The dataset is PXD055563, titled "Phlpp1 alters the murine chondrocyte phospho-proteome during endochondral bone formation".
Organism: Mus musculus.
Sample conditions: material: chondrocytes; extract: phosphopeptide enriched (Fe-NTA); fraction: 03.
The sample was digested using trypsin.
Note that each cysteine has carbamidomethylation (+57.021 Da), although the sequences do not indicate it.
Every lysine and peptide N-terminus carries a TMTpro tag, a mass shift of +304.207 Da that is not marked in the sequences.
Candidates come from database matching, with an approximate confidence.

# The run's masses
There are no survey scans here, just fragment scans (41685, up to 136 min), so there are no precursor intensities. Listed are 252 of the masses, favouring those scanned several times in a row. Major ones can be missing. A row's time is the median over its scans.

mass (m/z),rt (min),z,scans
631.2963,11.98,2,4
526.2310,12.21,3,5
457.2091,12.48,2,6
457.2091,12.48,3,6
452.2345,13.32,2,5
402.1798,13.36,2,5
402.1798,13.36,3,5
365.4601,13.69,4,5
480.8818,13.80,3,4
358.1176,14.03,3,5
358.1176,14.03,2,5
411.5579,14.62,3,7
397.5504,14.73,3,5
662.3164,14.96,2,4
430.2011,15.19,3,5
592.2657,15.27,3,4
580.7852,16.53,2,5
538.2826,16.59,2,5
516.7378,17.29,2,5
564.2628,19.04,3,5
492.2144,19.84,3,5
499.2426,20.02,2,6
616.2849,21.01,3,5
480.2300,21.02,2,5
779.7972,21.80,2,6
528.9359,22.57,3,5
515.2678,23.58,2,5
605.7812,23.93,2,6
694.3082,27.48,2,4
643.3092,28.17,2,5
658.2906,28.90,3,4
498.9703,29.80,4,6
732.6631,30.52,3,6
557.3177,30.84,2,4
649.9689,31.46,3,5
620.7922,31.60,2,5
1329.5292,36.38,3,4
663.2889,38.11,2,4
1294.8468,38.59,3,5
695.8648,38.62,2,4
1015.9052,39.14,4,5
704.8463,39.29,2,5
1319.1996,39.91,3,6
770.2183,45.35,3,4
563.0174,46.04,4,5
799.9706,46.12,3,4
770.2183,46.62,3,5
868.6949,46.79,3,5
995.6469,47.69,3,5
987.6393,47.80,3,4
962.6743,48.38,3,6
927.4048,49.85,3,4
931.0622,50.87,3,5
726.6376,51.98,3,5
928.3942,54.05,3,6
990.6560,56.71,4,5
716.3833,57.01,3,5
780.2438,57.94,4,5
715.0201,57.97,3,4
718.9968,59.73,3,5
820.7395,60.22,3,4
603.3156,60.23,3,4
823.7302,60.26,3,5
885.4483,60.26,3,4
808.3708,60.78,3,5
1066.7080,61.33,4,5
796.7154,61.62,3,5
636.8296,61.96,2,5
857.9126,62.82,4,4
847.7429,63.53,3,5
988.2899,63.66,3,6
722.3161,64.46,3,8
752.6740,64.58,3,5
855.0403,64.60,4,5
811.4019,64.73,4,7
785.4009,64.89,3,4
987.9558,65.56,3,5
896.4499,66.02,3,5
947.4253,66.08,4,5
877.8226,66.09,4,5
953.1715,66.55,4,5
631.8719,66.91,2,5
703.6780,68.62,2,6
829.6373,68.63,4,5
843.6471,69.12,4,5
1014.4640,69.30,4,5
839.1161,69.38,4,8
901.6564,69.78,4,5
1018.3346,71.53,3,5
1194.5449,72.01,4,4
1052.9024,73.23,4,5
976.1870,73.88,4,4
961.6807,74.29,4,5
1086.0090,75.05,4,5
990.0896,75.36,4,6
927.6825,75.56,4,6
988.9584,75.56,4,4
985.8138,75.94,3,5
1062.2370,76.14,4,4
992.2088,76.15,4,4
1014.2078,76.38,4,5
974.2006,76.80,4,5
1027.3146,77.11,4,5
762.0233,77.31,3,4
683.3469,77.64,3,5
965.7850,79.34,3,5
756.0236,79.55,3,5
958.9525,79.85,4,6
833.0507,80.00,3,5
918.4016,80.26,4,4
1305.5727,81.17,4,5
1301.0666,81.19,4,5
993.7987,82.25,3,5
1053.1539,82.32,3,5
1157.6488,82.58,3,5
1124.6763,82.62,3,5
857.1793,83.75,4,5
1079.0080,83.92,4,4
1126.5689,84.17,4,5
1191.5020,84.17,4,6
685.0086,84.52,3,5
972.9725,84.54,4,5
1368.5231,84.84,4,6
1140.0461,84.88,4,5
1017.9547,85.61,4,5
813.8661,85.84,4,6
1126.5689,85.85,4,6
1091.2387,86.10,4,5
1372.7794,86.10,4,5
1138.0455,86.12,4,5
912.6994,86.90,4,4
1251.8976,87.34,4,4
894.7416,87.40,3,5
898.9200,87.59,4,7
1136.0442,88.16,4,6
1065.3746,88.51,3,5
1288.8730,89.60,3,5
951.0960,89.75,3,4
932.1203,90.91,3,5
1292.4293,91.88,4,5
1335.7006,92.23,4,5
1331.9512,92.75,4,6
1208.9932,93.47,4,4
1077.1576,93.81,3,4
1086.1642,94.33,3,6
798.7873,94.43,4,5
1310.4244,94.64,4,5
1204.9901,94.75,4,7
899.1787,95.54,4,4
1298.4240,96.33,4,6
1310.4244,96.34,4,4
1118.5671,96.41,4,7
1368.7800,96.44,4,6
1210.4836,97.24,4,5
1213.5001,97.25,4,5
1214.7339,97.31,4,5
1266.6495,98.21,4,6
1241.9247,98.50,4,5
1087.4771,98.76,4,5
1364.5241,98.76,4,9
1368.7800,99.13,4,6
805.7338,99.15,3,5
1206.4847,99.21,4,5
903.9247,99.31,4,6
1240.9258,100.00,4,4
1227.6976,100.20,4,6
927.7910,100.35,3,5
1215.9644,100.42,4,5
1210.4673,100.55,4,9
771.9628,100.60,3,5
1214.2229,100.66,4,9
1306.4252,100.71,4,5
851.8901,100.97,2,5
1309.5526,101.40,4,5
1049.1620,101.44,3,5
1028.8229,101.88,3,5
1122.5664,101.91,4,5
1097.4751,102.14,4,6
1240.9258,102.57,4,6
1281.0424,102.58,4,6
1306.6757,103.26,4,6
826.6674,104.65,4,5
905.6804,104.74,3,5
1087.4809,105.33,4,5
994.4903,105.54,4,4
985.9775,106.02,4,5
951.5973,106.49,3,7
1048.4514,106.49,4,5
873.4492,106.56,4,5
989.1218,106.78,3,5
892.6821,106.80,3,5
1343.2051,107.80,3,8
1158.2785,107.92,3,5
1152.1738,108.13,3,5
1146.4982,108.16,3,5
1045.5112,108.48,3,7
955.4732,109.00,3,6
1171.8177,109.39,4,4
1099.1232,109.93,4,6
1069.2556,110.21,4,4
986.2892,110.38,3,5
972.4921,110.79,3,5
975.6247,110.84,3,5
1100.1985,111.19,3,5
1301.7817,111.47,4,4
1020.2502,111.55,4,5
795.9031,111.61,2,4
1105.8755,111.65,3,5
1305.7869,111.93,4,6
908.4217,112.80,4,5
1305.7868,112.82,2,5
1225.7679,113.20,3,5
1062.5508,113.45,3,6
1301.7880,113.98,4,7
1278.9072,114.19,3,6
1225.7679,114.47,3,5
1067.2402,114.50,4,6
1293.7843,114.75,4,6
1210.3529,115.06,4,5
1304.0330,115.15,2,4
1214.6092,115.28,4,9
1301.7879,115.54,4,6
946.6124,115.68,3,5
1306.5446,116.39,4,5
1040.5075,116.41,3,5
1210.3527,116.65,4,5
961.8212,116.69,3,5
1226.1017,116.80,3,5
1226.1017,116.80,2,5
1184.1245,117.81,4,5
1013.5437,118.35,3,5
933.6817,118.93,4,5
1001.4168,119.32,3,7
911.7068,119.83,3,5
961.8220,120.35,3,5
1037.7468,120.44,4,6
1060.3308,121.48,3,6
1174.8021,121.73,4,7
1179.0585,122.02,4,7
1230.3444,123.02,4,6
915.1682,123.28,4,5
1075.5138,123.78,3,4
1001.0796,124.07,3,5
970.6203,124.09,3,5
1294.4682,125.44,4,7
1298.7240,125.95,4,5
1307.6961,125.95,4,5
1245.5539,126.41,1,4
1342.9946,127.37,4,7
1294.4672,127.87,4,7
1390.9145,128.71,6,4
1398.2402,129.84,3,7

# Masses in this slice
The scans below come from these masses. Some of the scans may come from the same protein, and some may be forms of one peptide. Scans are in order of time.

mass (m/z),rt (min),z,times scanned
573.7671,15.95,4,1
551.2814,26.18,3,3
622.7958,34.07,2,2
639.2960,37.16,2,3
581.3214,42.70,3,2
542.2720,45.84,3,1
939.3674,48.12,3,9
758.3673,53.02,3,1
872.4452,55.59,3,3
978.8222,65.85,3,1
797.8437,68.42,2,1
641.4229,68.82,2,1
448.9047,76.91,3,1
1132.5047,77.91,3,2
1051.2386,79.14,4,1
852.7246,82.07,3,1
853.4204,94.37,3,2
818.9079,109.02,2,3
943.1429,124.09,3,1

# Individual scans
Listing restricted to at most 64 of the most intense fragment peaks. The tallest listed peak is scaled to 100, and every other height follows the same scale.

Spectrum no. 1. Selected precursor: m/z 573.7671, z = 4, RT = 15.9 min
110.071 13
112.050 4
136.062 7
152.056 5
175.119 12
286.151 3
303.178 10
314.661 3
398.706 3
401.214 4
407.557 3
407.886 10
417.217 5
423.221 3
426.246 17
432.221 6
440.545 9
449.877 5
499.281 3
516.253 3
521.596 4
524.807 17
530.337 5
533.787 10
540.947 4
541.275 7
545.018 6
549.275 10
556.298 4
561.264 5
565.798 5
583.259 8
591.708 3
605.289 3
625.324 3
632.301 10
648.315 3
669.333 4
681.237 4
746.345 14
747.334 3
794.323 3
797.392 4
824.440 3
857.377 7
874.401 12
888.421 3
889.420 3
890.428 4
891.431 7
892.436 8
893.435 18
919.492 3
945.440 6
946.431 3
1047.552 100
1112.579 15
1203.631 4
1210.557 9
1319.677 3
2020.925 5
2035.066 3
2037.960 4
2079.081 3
Fragment matches: 175.119 is y1 +R, 303.178 is y2 +Q, 432.221 is y3 +E, 561.264 is y4 +E, 632.301 is y5 +A, 746.345 is y6 +N, 874.401 is y7 +Q, 945.440 is y8 +A, 314.661 is b2^2 +RS[Phospho], 1210.557 is b8, 449.877 is b9^3 +H, 286.151 is y2-17, 857.377 is y7-17, 530.337 is b2-98, 797.392 is b4-17, 398.706 is b4-18^2, 499.281 is b7-98^2, 1112.579 is b8-98, 625.324 is b9-98^2, 549.275 is precursor-98^4, 110.071 is H immonium
Proposed peptide: RS[Phospho]VSHGSN[Deamidated]HAQNAEEQR
Match confidence: very likely, 90%

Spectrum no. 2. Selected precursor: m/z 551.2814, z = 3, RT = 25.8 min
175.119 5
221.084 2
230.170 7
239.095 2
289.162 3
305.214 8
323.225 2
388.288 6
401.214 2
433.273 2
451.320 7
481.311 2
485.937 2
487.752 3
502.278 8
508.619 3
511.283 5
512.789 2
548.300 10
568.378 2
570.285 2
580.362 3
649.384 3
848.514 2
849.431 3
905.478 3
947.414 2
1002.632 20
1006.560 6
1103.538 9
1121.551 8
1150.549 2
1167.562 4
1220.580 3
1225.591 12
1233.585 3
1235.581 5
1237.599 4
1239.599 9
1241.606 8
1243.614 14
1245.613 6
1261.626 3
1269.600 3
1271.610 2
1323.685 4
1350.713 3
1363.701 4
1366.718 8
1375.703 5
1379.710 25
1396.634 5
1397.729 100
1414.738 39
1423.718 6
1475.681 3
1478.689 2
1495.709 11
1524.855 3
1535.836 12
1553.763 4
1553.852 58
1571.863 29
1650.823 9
Fragment matches: 451.320 is y1 +K, 580.362 is y2 +E, 433.273 is b1 +Q, 548.300 is b2 +D, 905.478 is b5 +SNR, 649.384 is y3-98, 1006.560 is y6-98, 487.752 is b6-98^2, 1103.538 is b7-98, 305.214 is tag ion
Proposed peptide: QDSNRS[Phospho]EK
Match confidence: very likely, 85%
Competing matches: QDS[Phospho]NRSEK (long shot, 5%)

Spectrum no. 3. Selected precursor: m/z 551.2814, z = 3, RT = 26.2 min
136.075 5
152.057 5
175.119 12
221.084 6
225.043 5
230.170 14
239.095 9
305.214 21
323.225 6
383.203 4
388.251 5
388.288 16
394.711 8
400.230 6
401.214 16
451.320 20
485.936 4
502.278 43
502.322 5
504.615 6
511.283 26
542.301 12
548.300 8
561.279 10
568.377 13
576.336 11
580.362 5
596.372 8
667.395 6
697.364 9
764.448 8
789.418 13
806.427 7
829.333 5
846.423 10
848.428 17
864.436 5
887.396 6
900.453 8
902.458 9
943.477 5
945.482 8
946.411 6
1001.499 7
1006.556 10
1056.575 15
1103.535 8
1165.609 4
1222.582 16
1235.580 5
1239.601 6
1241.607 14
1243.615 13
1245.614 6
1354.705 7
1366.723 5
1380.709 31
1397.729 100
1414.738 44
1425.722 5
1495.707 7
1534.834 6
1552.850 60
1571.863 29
The same precursor as scan 2 and at about the same time. A modification may sit on another residue here, which would move the fragments between the two sites. Shared peaks include that scan's b2, y1 and y2.
Fragment matches: 451.320 is y1 +K, 580.362 is y2 +E, 667.395 is y3 +S, 548.300 is b2 +QD, 1006.556 is y6-98, 1103.535 is b7-98, 305.214 is tag ion
Proposed peptide: QDS[Phospho]NRSEK
Match confidence: very likely, 85%

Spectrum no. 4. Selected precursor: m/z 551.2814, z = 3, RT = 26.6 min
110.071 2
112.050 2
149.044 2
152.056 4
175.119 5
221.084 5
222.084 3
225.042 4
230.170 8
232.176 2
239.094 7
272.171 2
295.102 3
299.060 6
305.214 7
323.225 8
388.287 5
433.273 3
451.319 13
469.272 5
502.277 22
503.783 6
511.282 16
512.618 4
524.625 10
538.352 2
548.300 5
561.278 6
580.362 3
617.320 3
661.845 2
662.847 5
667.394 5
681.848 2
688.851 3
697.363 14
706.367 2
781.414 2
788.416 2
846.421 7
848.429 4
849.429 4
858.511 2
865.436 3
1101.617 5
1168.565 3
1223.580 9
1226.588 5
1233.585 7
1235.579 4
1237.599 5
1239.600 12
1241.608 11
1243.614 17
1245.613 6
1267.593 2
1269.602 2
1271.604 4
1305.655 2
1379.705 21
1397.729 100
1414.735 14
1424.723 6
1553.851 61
Same precursor as scan 2. A modification may sit on another residue here, which would move the fragments between the two sites. Recurring here: that scan's b1, b2, y1 and y2.
Fragment matches: 451.319 is y1 +K, 580.362 is y2 +E, 667.394 is y3 +S, 469.272 is y5^2 +NR, 433.273 is b1 +Q, 548.300 is b2 +D, 503.783 is y6-98^2, 617.320 is b3-98, 305.214 is tag ion
Proposed peptide: QDS[Phospho]NRSEK
Match confidence: very likely, 90%

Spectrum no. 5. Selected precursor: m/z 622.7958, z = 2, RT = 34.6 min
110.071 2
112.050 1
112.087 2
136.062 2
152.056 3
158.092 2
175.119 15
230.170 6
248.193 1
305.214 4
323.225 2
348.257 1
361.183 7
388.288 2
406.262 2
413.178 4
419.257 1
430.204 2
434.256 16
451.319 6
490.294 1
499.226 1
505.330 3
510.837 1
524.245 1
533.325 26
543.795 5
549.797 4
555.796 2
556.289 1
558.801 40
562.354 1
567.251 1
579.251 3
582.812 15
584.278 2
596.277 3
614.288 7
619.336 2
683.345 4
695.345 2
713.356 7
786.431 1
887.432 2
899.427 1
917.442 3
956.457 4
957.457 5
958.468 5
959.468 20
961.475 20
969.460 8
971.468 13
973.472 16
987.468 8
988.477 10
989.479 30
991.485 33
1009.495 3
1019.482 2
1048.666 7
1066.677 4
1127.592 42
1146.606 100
Fragment matches: 175.119 is y1 +R, 361.183 is y3 +GE, 434.256 is b1 +E, 533.325 is b2 +V, 158.092 is y1-17, 430.204 is y4-98, 713.356 is y7-98, 786.431 is b5-98, 406.262 is a1, 505.330 is a2, 614.288 is precursor-17^2, 112.087 is R-17 immonium, 305.214 is tag ion
Proposed peptide: EVPSS[Phospho]GER
Match confidence: likely, 75%
Competing matches: EVPS[Phospho]SGER (long shot, 25%)

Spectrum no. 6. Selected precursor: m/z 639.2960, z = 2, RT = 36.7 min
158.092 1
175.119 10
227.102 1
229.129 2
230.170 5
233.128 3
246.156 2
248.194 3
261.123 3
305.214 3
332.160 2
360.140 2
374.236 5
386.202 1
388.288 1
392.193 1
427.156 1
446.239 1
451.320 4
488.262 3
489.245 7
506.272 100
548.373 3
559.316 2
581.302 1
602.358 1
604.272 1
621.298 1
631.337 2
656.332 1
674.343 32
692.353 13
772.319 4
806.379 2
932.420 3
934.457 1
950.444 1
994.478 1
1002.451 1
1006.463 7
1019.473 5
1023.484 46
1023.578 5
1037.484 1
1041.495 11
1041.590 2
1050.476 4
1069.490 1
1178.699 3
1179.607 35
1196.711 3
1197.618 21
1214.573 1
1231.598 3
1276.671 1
Fragment matches: 175.119 is y1 +R, 246.156 is y2 +A, 506.272 is y4 +PY, 621.298 is y5 +D, 806.379 is y7 +GQ, 772.319 is b4, 158.092 is y1-17, 229.129 is y2-17, 392.193 is y3-17, 488.262 is y4-18, 489.245 is y4-17, 604.272 is y5-17, 559.316 is b3-98, 674.343 is b4-98, 934.457 is b6-98, 233.128 is PY-28 internal, 261.123 is PY internal, 332.160 is PYA internal, 305.214 is tag ion
Proposed peptide: S[Phospho]GQDPYAR
Match confidence: near certain, 99%

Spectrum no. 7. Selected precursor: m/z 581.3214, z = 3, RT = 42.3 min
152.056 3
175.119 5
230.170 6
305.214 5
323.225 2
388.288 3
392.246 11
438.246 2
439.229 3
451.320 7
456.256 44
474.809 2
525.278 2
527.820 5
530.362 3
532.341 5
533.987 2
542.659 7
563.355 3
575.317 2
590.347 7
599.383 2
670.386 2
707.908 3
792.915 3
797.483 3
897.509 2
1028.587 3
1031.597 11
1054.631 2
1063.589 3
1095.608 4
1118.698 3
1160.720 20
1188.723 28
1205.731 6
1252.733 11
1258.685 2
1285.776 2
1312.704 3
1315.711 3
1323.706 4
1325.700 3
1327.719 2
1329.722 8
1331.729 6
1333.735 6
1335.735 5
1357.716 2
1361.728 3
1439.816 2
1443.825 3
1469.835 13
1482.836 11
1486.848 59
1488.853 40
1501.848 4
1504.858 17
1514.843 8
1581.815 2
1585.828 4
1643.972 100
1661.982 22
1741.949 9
Fragment matches: 175.119 is y1 +R, 456.256 is y4 +PPS, 392.246 is b1 +S, 590.347 is b3 +PT, 438.246 is y4-18, 439.229 is y4-17, 525.278 is y5-98, 1054.631 is y7-98, 527.820 is y7-98^2, 1252.733 is y9-98, 1188.723 is b6-98, 1285.776 is b7-98, 1469.835 is b9-98, 575.317 is precursor-18^3, 1741.949 is precursor, 305.214 is tag ion
Proposed peptide: SPTPKS[Phospho]PPSR
Match confidence: near certain, 99%

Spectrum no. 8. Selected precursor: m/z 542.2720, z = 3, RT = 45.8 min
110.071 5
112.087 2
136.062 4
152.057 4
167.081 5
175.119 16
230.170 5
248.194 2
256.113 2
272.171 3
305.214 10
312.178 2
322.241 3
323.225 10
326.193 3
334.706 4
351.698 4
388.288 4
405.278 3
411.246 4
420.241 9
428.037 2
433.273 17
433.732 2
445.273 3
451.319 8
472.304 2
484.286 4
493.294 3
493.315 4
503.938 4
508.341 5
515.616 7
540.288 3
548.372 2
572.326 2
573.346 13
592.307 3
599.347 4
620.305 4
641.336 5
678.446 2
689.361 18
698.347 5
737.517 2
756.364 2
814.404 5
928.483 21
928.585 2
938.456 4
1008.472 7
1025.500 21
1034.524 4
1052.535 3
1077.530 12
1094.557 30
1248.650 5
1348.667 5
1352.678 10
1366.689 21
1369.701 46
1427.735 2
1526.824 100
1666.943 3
Fragment matches: 175.119 is y1 +R, 573.346 is y4 +LRE, 351.698 is y5^2 +E, 928.483 is y7 +PE, 433.273 is b1 +Q, 814.404 is y6-17, 1094.557 is y9-98, 599.347 is b3-98, 405.278 is a1, 112.087 is R-17 immonium, 305.214 is tag ion
Proposed peptide: QPS[Phospho]PEELRER
Match confidence: near certain, 99%

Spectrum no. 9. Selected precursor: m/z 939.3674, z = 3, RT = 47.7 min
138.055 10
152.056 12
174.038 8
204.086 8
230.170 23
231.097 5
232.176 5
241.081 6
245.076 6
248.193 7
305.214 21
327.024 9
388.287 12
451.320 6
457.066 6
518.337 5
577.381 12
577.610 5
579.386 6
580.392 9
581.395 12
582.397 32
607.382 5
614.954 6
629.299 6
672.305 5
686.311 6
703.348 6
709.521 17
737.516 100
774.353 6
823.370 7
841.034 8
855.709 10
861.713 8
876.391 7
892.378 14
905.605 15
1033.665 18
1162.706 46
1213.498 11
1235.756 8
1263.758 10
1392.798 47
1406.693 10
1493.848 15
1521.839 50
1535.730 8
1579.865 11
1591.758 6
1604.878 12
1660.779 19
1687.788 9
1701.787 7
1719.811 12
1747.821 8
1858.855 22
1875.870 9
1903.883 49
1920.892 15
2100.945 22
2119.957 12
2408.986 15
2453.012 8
Fragment matches: no assignments
Proposed peptide: unknown

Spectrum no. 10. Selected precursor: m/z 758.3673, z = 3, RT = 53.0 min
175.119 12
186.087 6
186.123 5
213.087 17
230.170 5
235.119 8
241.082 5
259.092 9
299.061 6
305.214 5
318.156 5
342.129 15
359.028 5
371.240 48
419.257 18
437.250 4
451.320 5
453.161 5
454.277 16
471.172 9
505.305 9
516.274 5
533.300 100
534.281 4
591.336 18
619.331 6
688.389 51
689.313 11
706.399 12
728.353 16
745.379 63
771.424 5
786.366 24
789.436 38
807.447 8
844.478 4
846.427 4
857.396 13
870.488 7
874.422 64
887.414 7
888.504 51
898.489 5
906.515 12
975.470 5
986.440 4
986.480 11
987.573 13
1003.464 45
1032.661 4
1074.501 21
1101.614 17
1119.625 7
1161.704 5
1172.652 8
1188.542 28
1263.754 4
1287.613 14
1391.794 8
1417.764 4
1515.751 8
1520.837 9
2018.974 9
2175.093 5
Fragment matches: 175.119 is y1 +R, 371.240 is y3 +PV, 186.123 is y3^2, 689.313 is y5 +HT[Phospho], 786.366 is y6 +P, 887.414 is y7 +T, 986.480 is y8 +V, 419.257 is b1 +N, 533.300 is b2 +N, 745.379 is b4 +PD, 874.422 is b5 +E, 1003.464 is b6 +E, 1074.501 is b7 +A, 1188.542 is b8 +N, 1287.613 is b9 +V, 454.277 is y4-98, 591.336 is y5-98, 688.389 is y6-98, 789.436 is y7-98, 888.504 is y8-98, 987.573 is y9-98, 1101.614 is y10-98, 1172.652 is y11-98, 516.274 is b2-17, 728.353 is b4-17, 857.396 is b5-17, 986.440 is b6-17, 505.305 is a2, 846.427 is a5, 975.470 is a6, 186.087 is AN internal, 213.087 is PD internal, 235.119 is PH internal, 241.082 is EE-18 internal, 259.092 is EE internal, 342.129 is PDE internal, 471.172 is PDEE internal, 305.214 is tag ion
Proposed peptide: NNPDEEANVVTPHT[Phospho]PVR
Match confidence: near certain, 99%

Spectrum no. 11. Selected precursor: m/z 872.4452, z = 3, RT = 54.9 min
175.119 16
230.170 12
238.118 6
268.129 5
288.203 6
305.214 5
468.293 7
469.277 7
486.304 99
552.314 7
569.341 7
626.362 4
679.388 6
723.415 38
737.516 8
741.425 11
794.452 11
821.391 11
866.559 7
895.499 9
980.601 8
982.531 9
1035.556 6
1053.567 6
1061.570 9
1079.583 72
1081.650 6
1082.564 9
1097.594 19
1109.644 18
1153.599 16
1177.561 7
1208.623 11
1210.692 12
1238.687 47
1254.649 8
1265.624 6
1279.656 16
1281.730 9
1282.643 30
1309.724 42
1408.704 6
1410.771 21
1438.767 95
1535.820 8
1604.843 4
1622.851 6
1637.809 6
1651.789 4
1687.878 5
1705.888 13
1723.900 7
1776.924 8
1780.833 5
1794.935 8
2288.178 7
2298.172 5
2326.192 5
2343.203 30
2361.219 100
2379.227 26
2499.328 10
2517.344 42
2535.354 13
Fragment matches: 175.119 is y1 +R, 288.203 is y2 +L, 486.304 is y4 +PT, 821.391 is y7 +PGT[Phospho], 1177.561 is y11, 737.516 is b1 +K, 866.559 is b2 +E, 980.601 is b3 +N, 1109.644 is b4 +E, 1238.687 is b5 +E, 1309.724 is b6 +A, 1438.767 is b7 +E, 1535.820 is b8 +P, 1622.851 is b9 +S, 1723.900 is b10 +T, 1794.935 is b11 +A, 468.293 is y4-18, 469.277 is y4-17, 569.341 is y5-98, 626.362 is y6-98, 723.415 is y7-98, 794.452 is y8-98, 895.499 is y9-98, 982.531 is y10-98, 1079.583 is y11-98, 1208.623 is y12-98, 1279.656 is y13-98, 1408.704 is y14-98, 1651.789 is y16-98, 1780.833 is y17-98, 1604.843 is b9-18, 1705.888 is b10-18, 1776.924 is b11-18, 1081.650 is a4, 1210.692 is a5, 1281.730 is a6, 1410.771 is a7, 305.214 is tag ion
Proposed peptide: KENEEAEPSTAPGT[Phospho]PTLR
Match confidence: near certain, 99%

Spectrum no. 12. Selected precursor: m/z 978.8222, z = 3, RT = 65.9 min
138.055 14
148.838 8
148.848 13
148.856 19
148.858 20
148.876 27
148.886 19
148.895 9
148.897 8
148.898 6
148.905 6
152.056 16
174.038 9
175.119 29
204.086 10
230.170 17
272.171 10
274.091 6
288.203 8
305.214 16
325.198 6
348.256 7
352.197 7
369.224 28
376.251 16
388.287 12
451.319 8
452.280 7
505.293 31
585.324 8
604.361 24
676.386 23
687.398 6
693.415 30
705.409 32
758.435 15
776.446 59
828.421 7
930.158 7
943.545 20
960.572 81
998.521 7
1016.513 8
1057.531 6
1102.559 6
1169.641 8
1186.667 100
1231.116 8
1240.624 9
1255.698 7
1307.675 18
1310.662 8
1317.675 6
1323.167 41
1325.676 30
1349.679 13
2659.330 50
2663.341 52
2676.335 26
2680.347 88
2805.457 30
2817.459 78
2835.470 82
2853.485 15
Fragment matches: 175.119 is y1 +R, 272.171 is y2 +P, 369.224 is y3 +P, 693.415 is y6 +PAR, 452.280 is y8^2 +PL, 960.572 is y9 +G, 1186.667 is y11 +PE, 376.251 is b1 +A, 505.293 is b2 +E, 604.361 is b3 +V, 705.409 is b4 +T, 776.446 is b5 +A, 352.197 is y3-17, 676.386 is y6-17, 943.545 is y9-17, 1169.641 is y11-17, 585.324 is y11-17^2, 1255.698 is y12-98, 1231.116 is y25-98^2, 687.398 is b4-18, 758.435 is b5-18, 348.256 is a1, 325.198 is PAR internal, 305.214 is tag ion
Proposed peptide: AEVTAPSTSSSATSS[Phospho]PEGPLPARPPR
Match confidence: likely, 70%
Competing matches: AEVTAPS[Phospho]TSSSATSSPEGPLPARPPR (long shot, 10%)

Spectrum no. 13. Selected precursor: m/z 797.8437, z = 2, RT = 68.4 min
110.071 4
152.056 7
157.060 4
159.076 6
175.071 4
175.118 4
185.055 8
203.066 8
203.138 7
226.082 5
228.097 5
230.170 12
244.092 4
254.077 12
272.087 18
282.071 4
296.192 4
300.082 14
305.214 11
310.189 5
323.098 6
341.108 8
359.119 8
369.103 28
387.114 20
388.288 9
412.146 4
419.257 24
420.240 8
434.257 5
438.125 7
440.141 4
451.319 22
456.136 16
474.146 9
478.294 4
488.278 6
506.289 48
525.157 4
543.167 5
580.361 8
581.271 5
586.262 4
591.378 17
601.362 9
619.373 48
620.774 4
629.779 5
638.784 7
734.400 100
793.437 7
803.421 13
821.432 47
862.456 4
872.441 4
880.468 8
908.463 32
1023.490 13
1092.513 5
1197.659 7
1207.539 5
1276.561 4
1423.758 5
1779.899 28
Fragment matches: 203.138 is y2 +AL, 419.257 is b1 +N, 506.289 is b2 +S, 619.373 is b3 +L, 734.400 is b4 +D, 821.432 is b5 +S, 908.463 is b6 +S, 1023.490 is b7 +D, 488.278 is b2-18, 601.362 is b3-18, 803.421 is b5-18, 1092.513 is b8-98, 1207.539 is b9-98, 478.294 is a2, 591.378 is a3, 793.437 is a5, 880.468 is a6, 157.060 is SS-18 internal, 159.076 is SA internal, 175.071 is SS internal, 185.055 is DS-18 internal, 203.066 is DS internal, 305.214 is tag ion
Proposed peptide: NSLDSSDS[Phospho]DSAL
Match confidence: likely, 65%
Competing matches: NSLDSSDSDS[Phospho]AL (long shot, 35%)

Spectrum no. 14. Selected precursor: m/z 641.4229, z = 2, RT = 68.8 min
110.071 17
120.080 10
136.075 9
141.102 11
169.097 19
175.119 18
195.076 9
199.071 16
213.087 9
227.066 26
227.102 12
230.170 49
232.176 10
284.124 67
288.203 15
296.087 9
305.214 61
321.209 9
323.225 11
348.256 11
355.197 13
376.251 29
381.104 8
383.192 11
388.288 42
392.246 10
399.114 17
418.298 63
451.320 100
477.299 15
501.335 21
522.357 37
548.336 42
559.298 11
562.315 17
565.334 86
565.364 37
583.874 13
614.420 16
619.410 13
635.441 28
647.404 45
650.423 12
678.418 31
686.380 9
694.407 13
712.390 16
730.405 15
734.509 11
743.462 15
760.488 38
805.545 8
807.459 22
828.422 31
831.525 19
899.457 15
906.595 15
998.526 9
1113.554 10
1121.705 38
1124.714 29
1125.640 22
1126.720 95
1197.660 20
Fragment matches: 451.320 is y1 +K, 522.357 is y2 +A, 635.441 is y3 +L, 734.509 is y4 +V, 805.545 is y5 +A, 906.595 is y6 +T, 376.251 is b1 +A, 477.299 is b2 +T, 548.336 is b3 +A, 647.404 is b4 +V, 760.488 is b5 +L, 831.525 is b6 +A, 348.256 is a1, 619.410 is a4, 305.214 is tag ion
Proposed peptide: ATAVLAK
Match confidence: near certain, 99%

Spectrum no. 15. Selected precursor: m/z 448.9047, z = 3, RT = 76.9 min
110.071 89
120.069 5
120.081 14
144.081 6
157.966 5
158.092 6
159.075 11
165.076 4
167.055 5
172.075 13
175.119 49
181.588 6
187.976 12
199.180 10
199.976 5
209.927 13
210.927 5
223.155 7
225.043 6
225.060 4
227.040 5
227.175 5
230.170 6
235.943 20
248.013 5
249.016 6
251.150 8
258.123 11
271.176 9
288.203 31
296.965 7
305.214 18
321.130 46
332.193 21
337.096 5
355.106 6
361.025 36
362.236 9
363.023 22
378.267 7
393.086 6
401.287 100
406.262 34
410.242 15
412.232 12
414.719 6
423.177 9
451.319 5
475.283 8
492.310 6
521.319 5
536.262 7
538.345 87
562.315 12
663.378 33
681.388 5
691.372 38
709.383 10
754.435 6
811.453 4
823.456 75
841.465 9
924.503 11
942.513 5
Fragment matches: 175.119 is y1 +R, 288.203 is y2 +L, 401.287 is y3 +L, 538.345 is y4 +H, 406.262 is b1 +T, 158.092 is y1-17, 271.176 is y2-17, 521.319 is y4-17, 754.435 is y6-98, 841.465 is y7-98, 475.283 is b2-18, 562.315 is b3-98, 709.383 is b4-98, 378.267 is a1, 199.180 is LL-28 internal, 223.155 is HL-28 internal, 227.175 is LL internal, 251.150 is HL internal, 110.071 is H immonium, 120.081 is F immonium, 305.214 is tag ion
Proposed peptide: TSS[Phospho]FHLLR
Match confidence: toss-up, 55%
Competing matches: TS[Phospho]SFHLLR (toss-up, 40%)

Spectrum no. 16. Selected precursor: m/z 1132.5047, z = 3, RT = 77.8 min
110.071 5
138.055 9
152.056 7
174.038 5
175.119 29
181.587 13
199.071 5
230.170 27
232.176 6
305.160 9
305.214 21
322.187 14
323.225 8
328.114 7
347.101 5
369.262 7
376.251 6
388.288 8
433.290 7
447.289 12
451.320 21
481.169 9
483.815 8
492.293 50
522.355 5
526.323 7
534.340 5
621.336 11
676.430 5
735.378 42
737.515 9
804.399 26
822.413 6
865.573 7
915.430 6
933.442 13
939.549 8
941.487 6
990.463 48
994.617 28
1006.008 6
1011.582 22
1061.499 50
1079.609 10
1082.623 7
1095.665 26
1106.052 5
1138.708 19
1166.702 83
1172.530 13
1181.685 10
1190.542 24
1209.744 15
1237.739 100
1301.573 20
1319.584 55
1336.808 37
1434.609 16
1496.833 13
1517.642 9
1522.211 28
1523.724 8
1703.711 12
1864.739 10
Fragment matches: 175.119 is y1 +R, 322.187 is y2 +F, 492.293 is y4 +GI, 621.336 is y5 +E, 735.378 is y7 +GG, 737.515 is b1 +K, 369.262 is b1^2, 865.573 is b2 +Q, 433.290 is b2^2, 994.617 is b3 +E, 1095.665 is b4 +T, 1166.702 is b5 +A, 1237.739 is b6 +A, 1336.808 is b7 +V, 1496.833 is b8 +C, 305.160 is y2-17, 804.399 is y8-98, 933.442 is y9-98, 990.463 is y10-98, 1061.499 is y11-98, 1190.542 is y12-98, 1319.584 is y13-98, 1434.609 is y14-98, 1138.708 is a5, 1209.744 is a6, 347.101 is CGE internal, 305.214 is tag ion
Proposed peptide: KQETAAVCGET[Phospho]DEEAGES[Phospho]GGEGIFR
Match confidence: near certain, 99%

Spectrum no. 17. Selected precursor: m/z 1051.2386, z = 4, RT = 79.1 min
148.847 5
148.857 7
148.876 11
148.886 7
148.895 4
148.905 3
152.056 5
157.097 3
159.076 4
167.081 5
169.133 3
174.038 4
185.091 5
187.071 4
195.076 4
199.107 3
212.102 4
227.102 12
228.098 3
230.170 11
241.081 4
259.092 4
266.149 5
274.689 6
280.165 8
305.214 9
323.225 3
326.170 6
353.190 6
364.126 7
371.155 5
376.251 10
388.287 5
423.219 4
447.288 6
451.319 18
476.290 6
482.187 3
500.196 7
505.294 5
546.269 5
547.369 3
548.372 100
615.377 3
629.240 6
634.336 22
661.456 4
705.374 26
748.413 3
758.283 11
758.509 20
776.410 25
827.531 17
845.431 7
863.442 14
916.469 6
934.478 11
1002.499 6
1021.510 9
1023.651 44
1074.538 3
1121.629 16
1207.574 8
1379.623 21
Fragment matches: 451.319 is y1 +K, 548.372 is y2 +P, 274.689 is y2^2, 661.456 is y3 +L, 758.509 is y4 +P, 1121.629 is y7 +PVS[Phospho], 376.251 is b1 +A, 505.294 is b2 +E, 634.336 is b3 +E, 705.374 is b4 +A, 776.410 is b5 +A, 863.442 is b6 +S, 934.478 is b7 +A, 1021.510 is b8 +S, 1207.574 is b10 +AD, 1379.623 is b12 +GD, 827.531 is y5-98, 1023.651 is y7-98, 845.431 is b6-18, 916.469 is b7-18, 1074.538 is b9-18, 748.413 is a5, 157.097 is PS-28 internal, 159.076 is AS internal, 167.081 is PS-18 internal, 185.091 is PS internal, 187.071 is AD internal, 199.107 is EP-28 internal, 227.102 is EP internal, 241.081 is EE-18 internal, 259.092 is EE internal, 326.170 is PEV internal, 364.126 is PVS[Phospho] internal, 371.155 is PSGE internal, 500.196 is PSGEE internal, 629.240 is PSGEEE internal, 305.214 is tag ion
Proposed peptide: AEEAASASADGDPSGEEEEPEVTSSDTGAPVS[Phospho]PLPK
Match confidence: very likely, 90%

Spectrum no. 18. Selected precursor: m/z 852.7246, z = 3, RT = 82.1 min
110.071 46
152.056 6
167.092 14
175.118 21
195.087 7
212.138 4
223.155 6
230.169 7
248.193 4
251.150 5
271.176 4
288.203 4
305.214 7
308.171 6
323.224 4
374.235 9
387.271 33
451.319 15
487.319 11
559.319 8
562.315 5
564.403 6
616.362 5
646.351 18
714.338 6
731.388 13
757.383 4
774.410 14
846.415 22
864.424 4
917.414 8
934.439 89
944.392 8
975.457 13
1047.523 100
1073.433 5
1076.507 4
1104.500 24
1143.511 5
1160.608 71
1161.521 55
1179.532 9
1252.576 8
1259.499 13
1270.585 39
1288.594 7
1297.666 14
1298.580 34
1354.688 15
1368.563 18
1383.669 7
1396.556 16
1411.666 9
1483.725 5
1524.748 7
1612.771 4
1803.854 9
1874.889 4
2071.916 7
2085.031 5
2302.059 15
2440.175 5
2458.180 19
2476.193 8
Fragment matches: 175.118 is y1 +R, 288.203 is y2 +L, 387.271 is y3 +V, 559.319 is y5 +GD, 646.351 is y6 +S, 774.410 is y7 +Q, 934.439 is y8 +C, 1047.523 is y9 +I, 1160.608 is y10 +L, 1297.666 is y11 +H, 1354.688 is y12 +G, 1483.725 is y13 +E, 1612.771 is y14 +E, 714.338 is b3 +S[Phospho]IE, 944.392 is b5 +DD, 1073.433 is b6 +E, 1259.499 is b8 +EG, 1396.556 is b9 +H, 271.176 is y2-17, 757.383 is y7-17, 917.414 is y8-17, 487.319 is b2-98, 616.362 is b3-98, 731.388 is b4-98, 846.415 is b5-98, 975.457 is b6-98, 1104.500 is b7-98, 1161.521 is b8-98, 1298.580 is b9-98, 1411.666 is b10-98, 1524.748 is b11-98, 2071.916 is b16-98, 1368.563 is a9, 167.092 is GH-28 internal, 195.087 is GH internal, 223.155 is HL-28 internal, 251.150 is HL internal, 308.171 is GHL internal, 110.071 is H immonium, 305.214 is tag ion
Proposed peptide: S[Phospho]IEDDEEGHLICQSGDVLR
Match confidence: near certain, 99%

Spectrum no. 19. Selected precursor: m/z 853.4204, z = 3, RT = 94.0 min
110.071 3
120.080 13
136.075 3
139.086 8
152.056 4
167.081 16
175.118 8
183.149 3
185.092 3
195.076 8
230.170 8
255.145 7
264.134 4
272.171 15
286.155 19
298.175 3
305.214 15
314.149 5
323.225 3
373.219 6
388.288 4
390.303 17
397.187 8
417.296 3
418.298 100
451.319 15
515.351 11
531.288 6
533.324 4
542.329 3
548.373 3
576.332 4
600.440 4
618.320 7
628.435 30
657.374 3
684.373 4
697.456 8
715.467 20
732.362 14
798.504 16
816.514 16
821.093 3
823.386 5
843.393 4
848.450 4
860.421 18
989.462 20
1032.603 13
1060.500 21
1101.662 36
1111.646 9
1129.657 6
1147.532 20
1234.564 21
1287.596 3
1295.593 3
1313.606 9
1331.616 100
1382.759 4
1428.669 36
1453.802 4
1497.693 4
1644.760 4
Fragment matches: 175.118 is y1 +R, 272.171 is y2 +P, 373.219 is y3 +T, 531.288 is y5 +SA, 618.320 is y6 +S, 732.362 is y7 +N, 860.421 is y8 +Q, 989.462 is y9 +E, 1060.500 is y10 +A, 1147.532 is y11 +S, 1234.564 is y12 +S, 1331.616 is y13 +P, 1428.669 is y14 +P, 418.298 is b1 +I, 515.351 is b2 +P, 628.435 is b3 +I, 715.467 is b4 +S, 816.514 is b5 +T, 255.145 is y2-17, 843.393 is y8-17, 1313.606 is y13-18, 1497.693 is y15-98, 1644.760 is y16-98, 697.456 is b4-18, 798.504 is b5-18, 1032.603 is b7-98, 1129.657 is b8-98, 390.303 is a1, 600.440 is a3, 167.081 is PS-18 internal, 185.092 is PS internal, 298.175 is PIS internal, 120.080 is F immonium, 305.214 is tag ion
Proposed peptide: IPISTFS[Phospho]PPSSAEQNSSATPR
Match confidence: near certain, 99%

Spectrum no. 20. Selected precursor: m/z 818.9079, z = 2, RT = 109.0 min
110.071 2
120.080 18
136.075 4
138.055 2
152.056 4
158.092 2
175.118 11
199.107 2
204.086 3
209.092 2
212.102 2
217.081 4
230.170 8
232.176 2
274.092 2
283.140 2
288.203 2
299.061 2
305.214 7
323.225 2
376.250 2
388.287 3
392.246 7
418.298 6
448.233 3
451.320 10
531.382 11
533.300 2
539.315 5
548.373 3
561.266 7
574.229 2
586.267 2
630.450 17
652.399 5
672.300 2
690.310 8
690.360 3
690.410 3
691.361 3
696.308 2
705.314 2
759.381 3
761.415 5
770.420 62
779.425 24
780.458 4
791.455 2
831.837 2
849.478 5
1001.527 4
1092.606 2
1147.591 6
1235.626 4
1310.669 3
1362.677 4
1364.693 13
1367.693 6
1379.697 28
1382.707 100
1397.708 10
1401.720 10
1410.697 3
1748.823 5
Fragment matches: 175.118 is y1 +R, 288.203 is y2 +L, 448.233 is y3 +C, 690.360 is y5 +LE, 392.246 is b1 +S, 539.315 is b2 +F, 652.399 is b3 +L, 780.458 is b4 +Q, 158.092 is y1-17, 759.381 is y6-98, 1147.591 is y9-98, 849.478 is b5-98, 120.080 is F immonium, 305.214 is tag ion
Proposed peptide: SFLQS[Phospho]LECLR
Match confidence: near certain, 99%

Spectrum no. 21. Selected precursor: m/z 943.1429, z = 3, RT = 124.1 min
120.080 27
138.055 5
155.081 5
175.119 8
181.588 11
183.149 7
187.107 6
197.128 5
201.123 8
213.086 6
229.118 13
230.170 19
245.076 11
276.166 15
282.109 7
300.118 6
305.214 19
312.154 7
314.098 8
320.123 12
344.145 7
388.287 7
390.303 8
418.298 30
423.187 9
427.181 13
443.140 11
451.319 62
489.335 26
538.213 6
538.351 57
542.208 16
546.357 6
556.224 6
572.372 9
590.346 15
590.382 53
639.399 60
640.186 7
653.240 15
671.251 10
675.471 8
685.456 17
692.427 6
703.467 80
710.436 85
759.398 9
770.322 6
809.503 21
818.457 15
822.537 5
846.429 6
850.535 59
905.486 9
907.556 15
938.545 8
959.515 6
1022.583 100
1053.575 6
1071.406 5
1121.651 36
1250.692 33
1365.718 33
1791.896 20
Fragment matches: 451.319 is y1 +K, 538.351 is y2 +S, 639.399 is y3 +T, 710.436 is y4 +A, 809.503 is y5 +V, 938.545 is y6 +E, 1053.575 is y7 +D, 418.298 is b1 +L, 489.335 is b2 +A, 590.382 is b3 +T, 703.467 is b4 +L, 850.535 is b5 +F, 907.556 is b6 +G, 1022.583 is b7 +D, 1121.651 is b8 +V, 1250.692 is b9 +E, 1365.718 is b10 +D, 692.427 is y4-18, 572.372 is b3-18, 685.456 is b4-18, 1791.896 is b14-98, 390.303 is a1, 675.471 is a4, 822.537 is a5, 201.123 is VE-28 internal, 229.118 is VE internal, 245.076 is ED internal, 320.123 is FGD internal, 344.145 is DVE internal, 120.080 is F immonium, 305.214 is tag ion
Proposed peptide: LATLFGDVEDLT[Phospho]DDEVATSK
Match confidence: near certain, 99%

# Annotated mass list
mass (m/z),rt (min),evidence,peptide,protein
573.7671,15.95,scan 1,RS[Phospho]VSHGSN[Deamidated]HAQNAEEQR,Prrc2c
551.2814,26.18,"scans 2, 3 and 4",QDS[Phospho]NRSEK,Prrc2c
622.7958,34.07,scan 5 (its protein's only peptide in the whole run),EVPSS[Phospho]GER (site uncertain),Ptprg (rests on one peptide)
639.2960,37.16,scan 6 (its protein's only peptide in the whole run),S[Phospho]GQDPYAR,Galnt2 (rests on one peptide)
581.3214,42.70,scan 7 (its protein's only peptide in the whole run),SPTPKS[Phospho]PPSR,Parva (rests on one peptide)
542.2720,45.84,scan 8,QPS[Phospho]PEELRER,Prrc2c
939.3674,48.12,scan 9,unknown,-
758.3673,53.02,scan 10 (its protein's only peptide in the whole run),NNPDEEANVVTPHT[Phospho]PVR,Rb1 (rests on one peptide)
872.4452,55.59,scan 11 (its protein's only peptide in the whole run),KENEEAEPSTAPGT[Phospho]PTLR,Abcc4 (rests on one peptide)
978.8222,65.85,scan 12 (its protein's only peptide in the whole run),AEVTAPSTSSSATSS[Phospho]PEGPLPARPPR (uncertain),"Srcap, if the peptide is right (rests on one peptide)"
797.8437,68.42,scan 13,NSLDSSDS[Phospho]DSAL (site uncertain),Ag2
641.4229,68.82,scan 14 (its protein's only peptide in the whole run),ATAVLAK,Ube2v1 (rests on one peptide)
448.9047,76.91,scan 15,TSS[Phospho]FHLLR (site uncertain),Prr12
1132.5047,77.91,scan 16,KQETAAVCGET[Phospho]DEEAGES[Phospho]GGEGIFR,Prr12
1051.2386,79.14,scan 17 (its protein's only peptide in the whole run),AEEAASASADGDPSGEEEEPEVTSSDTGAPVS[Phospho]PLPK,Dmwd (rests on one peptide)
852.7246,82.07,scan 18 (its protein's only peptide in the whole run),S[Phospho]IEDDEEGHLICQSGDVLR,Clk4 (rests on one peptide)
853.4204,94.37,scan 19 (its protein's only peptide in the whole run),IPISTFS[Phospho]PPSSAEQNSSATPR,Atf7ip (rests on one peptide)
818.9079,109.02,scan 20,SFLQS[Phospho]LECLR,Ag2
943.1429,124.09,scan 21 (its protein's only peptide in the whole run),LATLFGDVEDLT[Phospho]DDEVATSK,Mcm10 (rests on one peptide)

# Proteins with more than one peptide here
- Scans 1, 2, 3, 4 and 8: 3 peptides of Protein PRRC2C (Prrc2c, Q3TLH4). These scans cover residues 499-508, 608-615 and 898-914 of its 2846 residues.
- Scans 13 and 20: 2 peptides of Uncharacterized protein C11orf96 homolog (Ag2, Q3UPL5). These scans cover residues 206-215 and 235-246 of its 246 residues.
- Scans 15 and 16: 2 peptides of Proline-rich protein 12 (Prr12, E9PYL2). These scans cover residues 1068-1075 and 1545-1569 of its 2035 residues.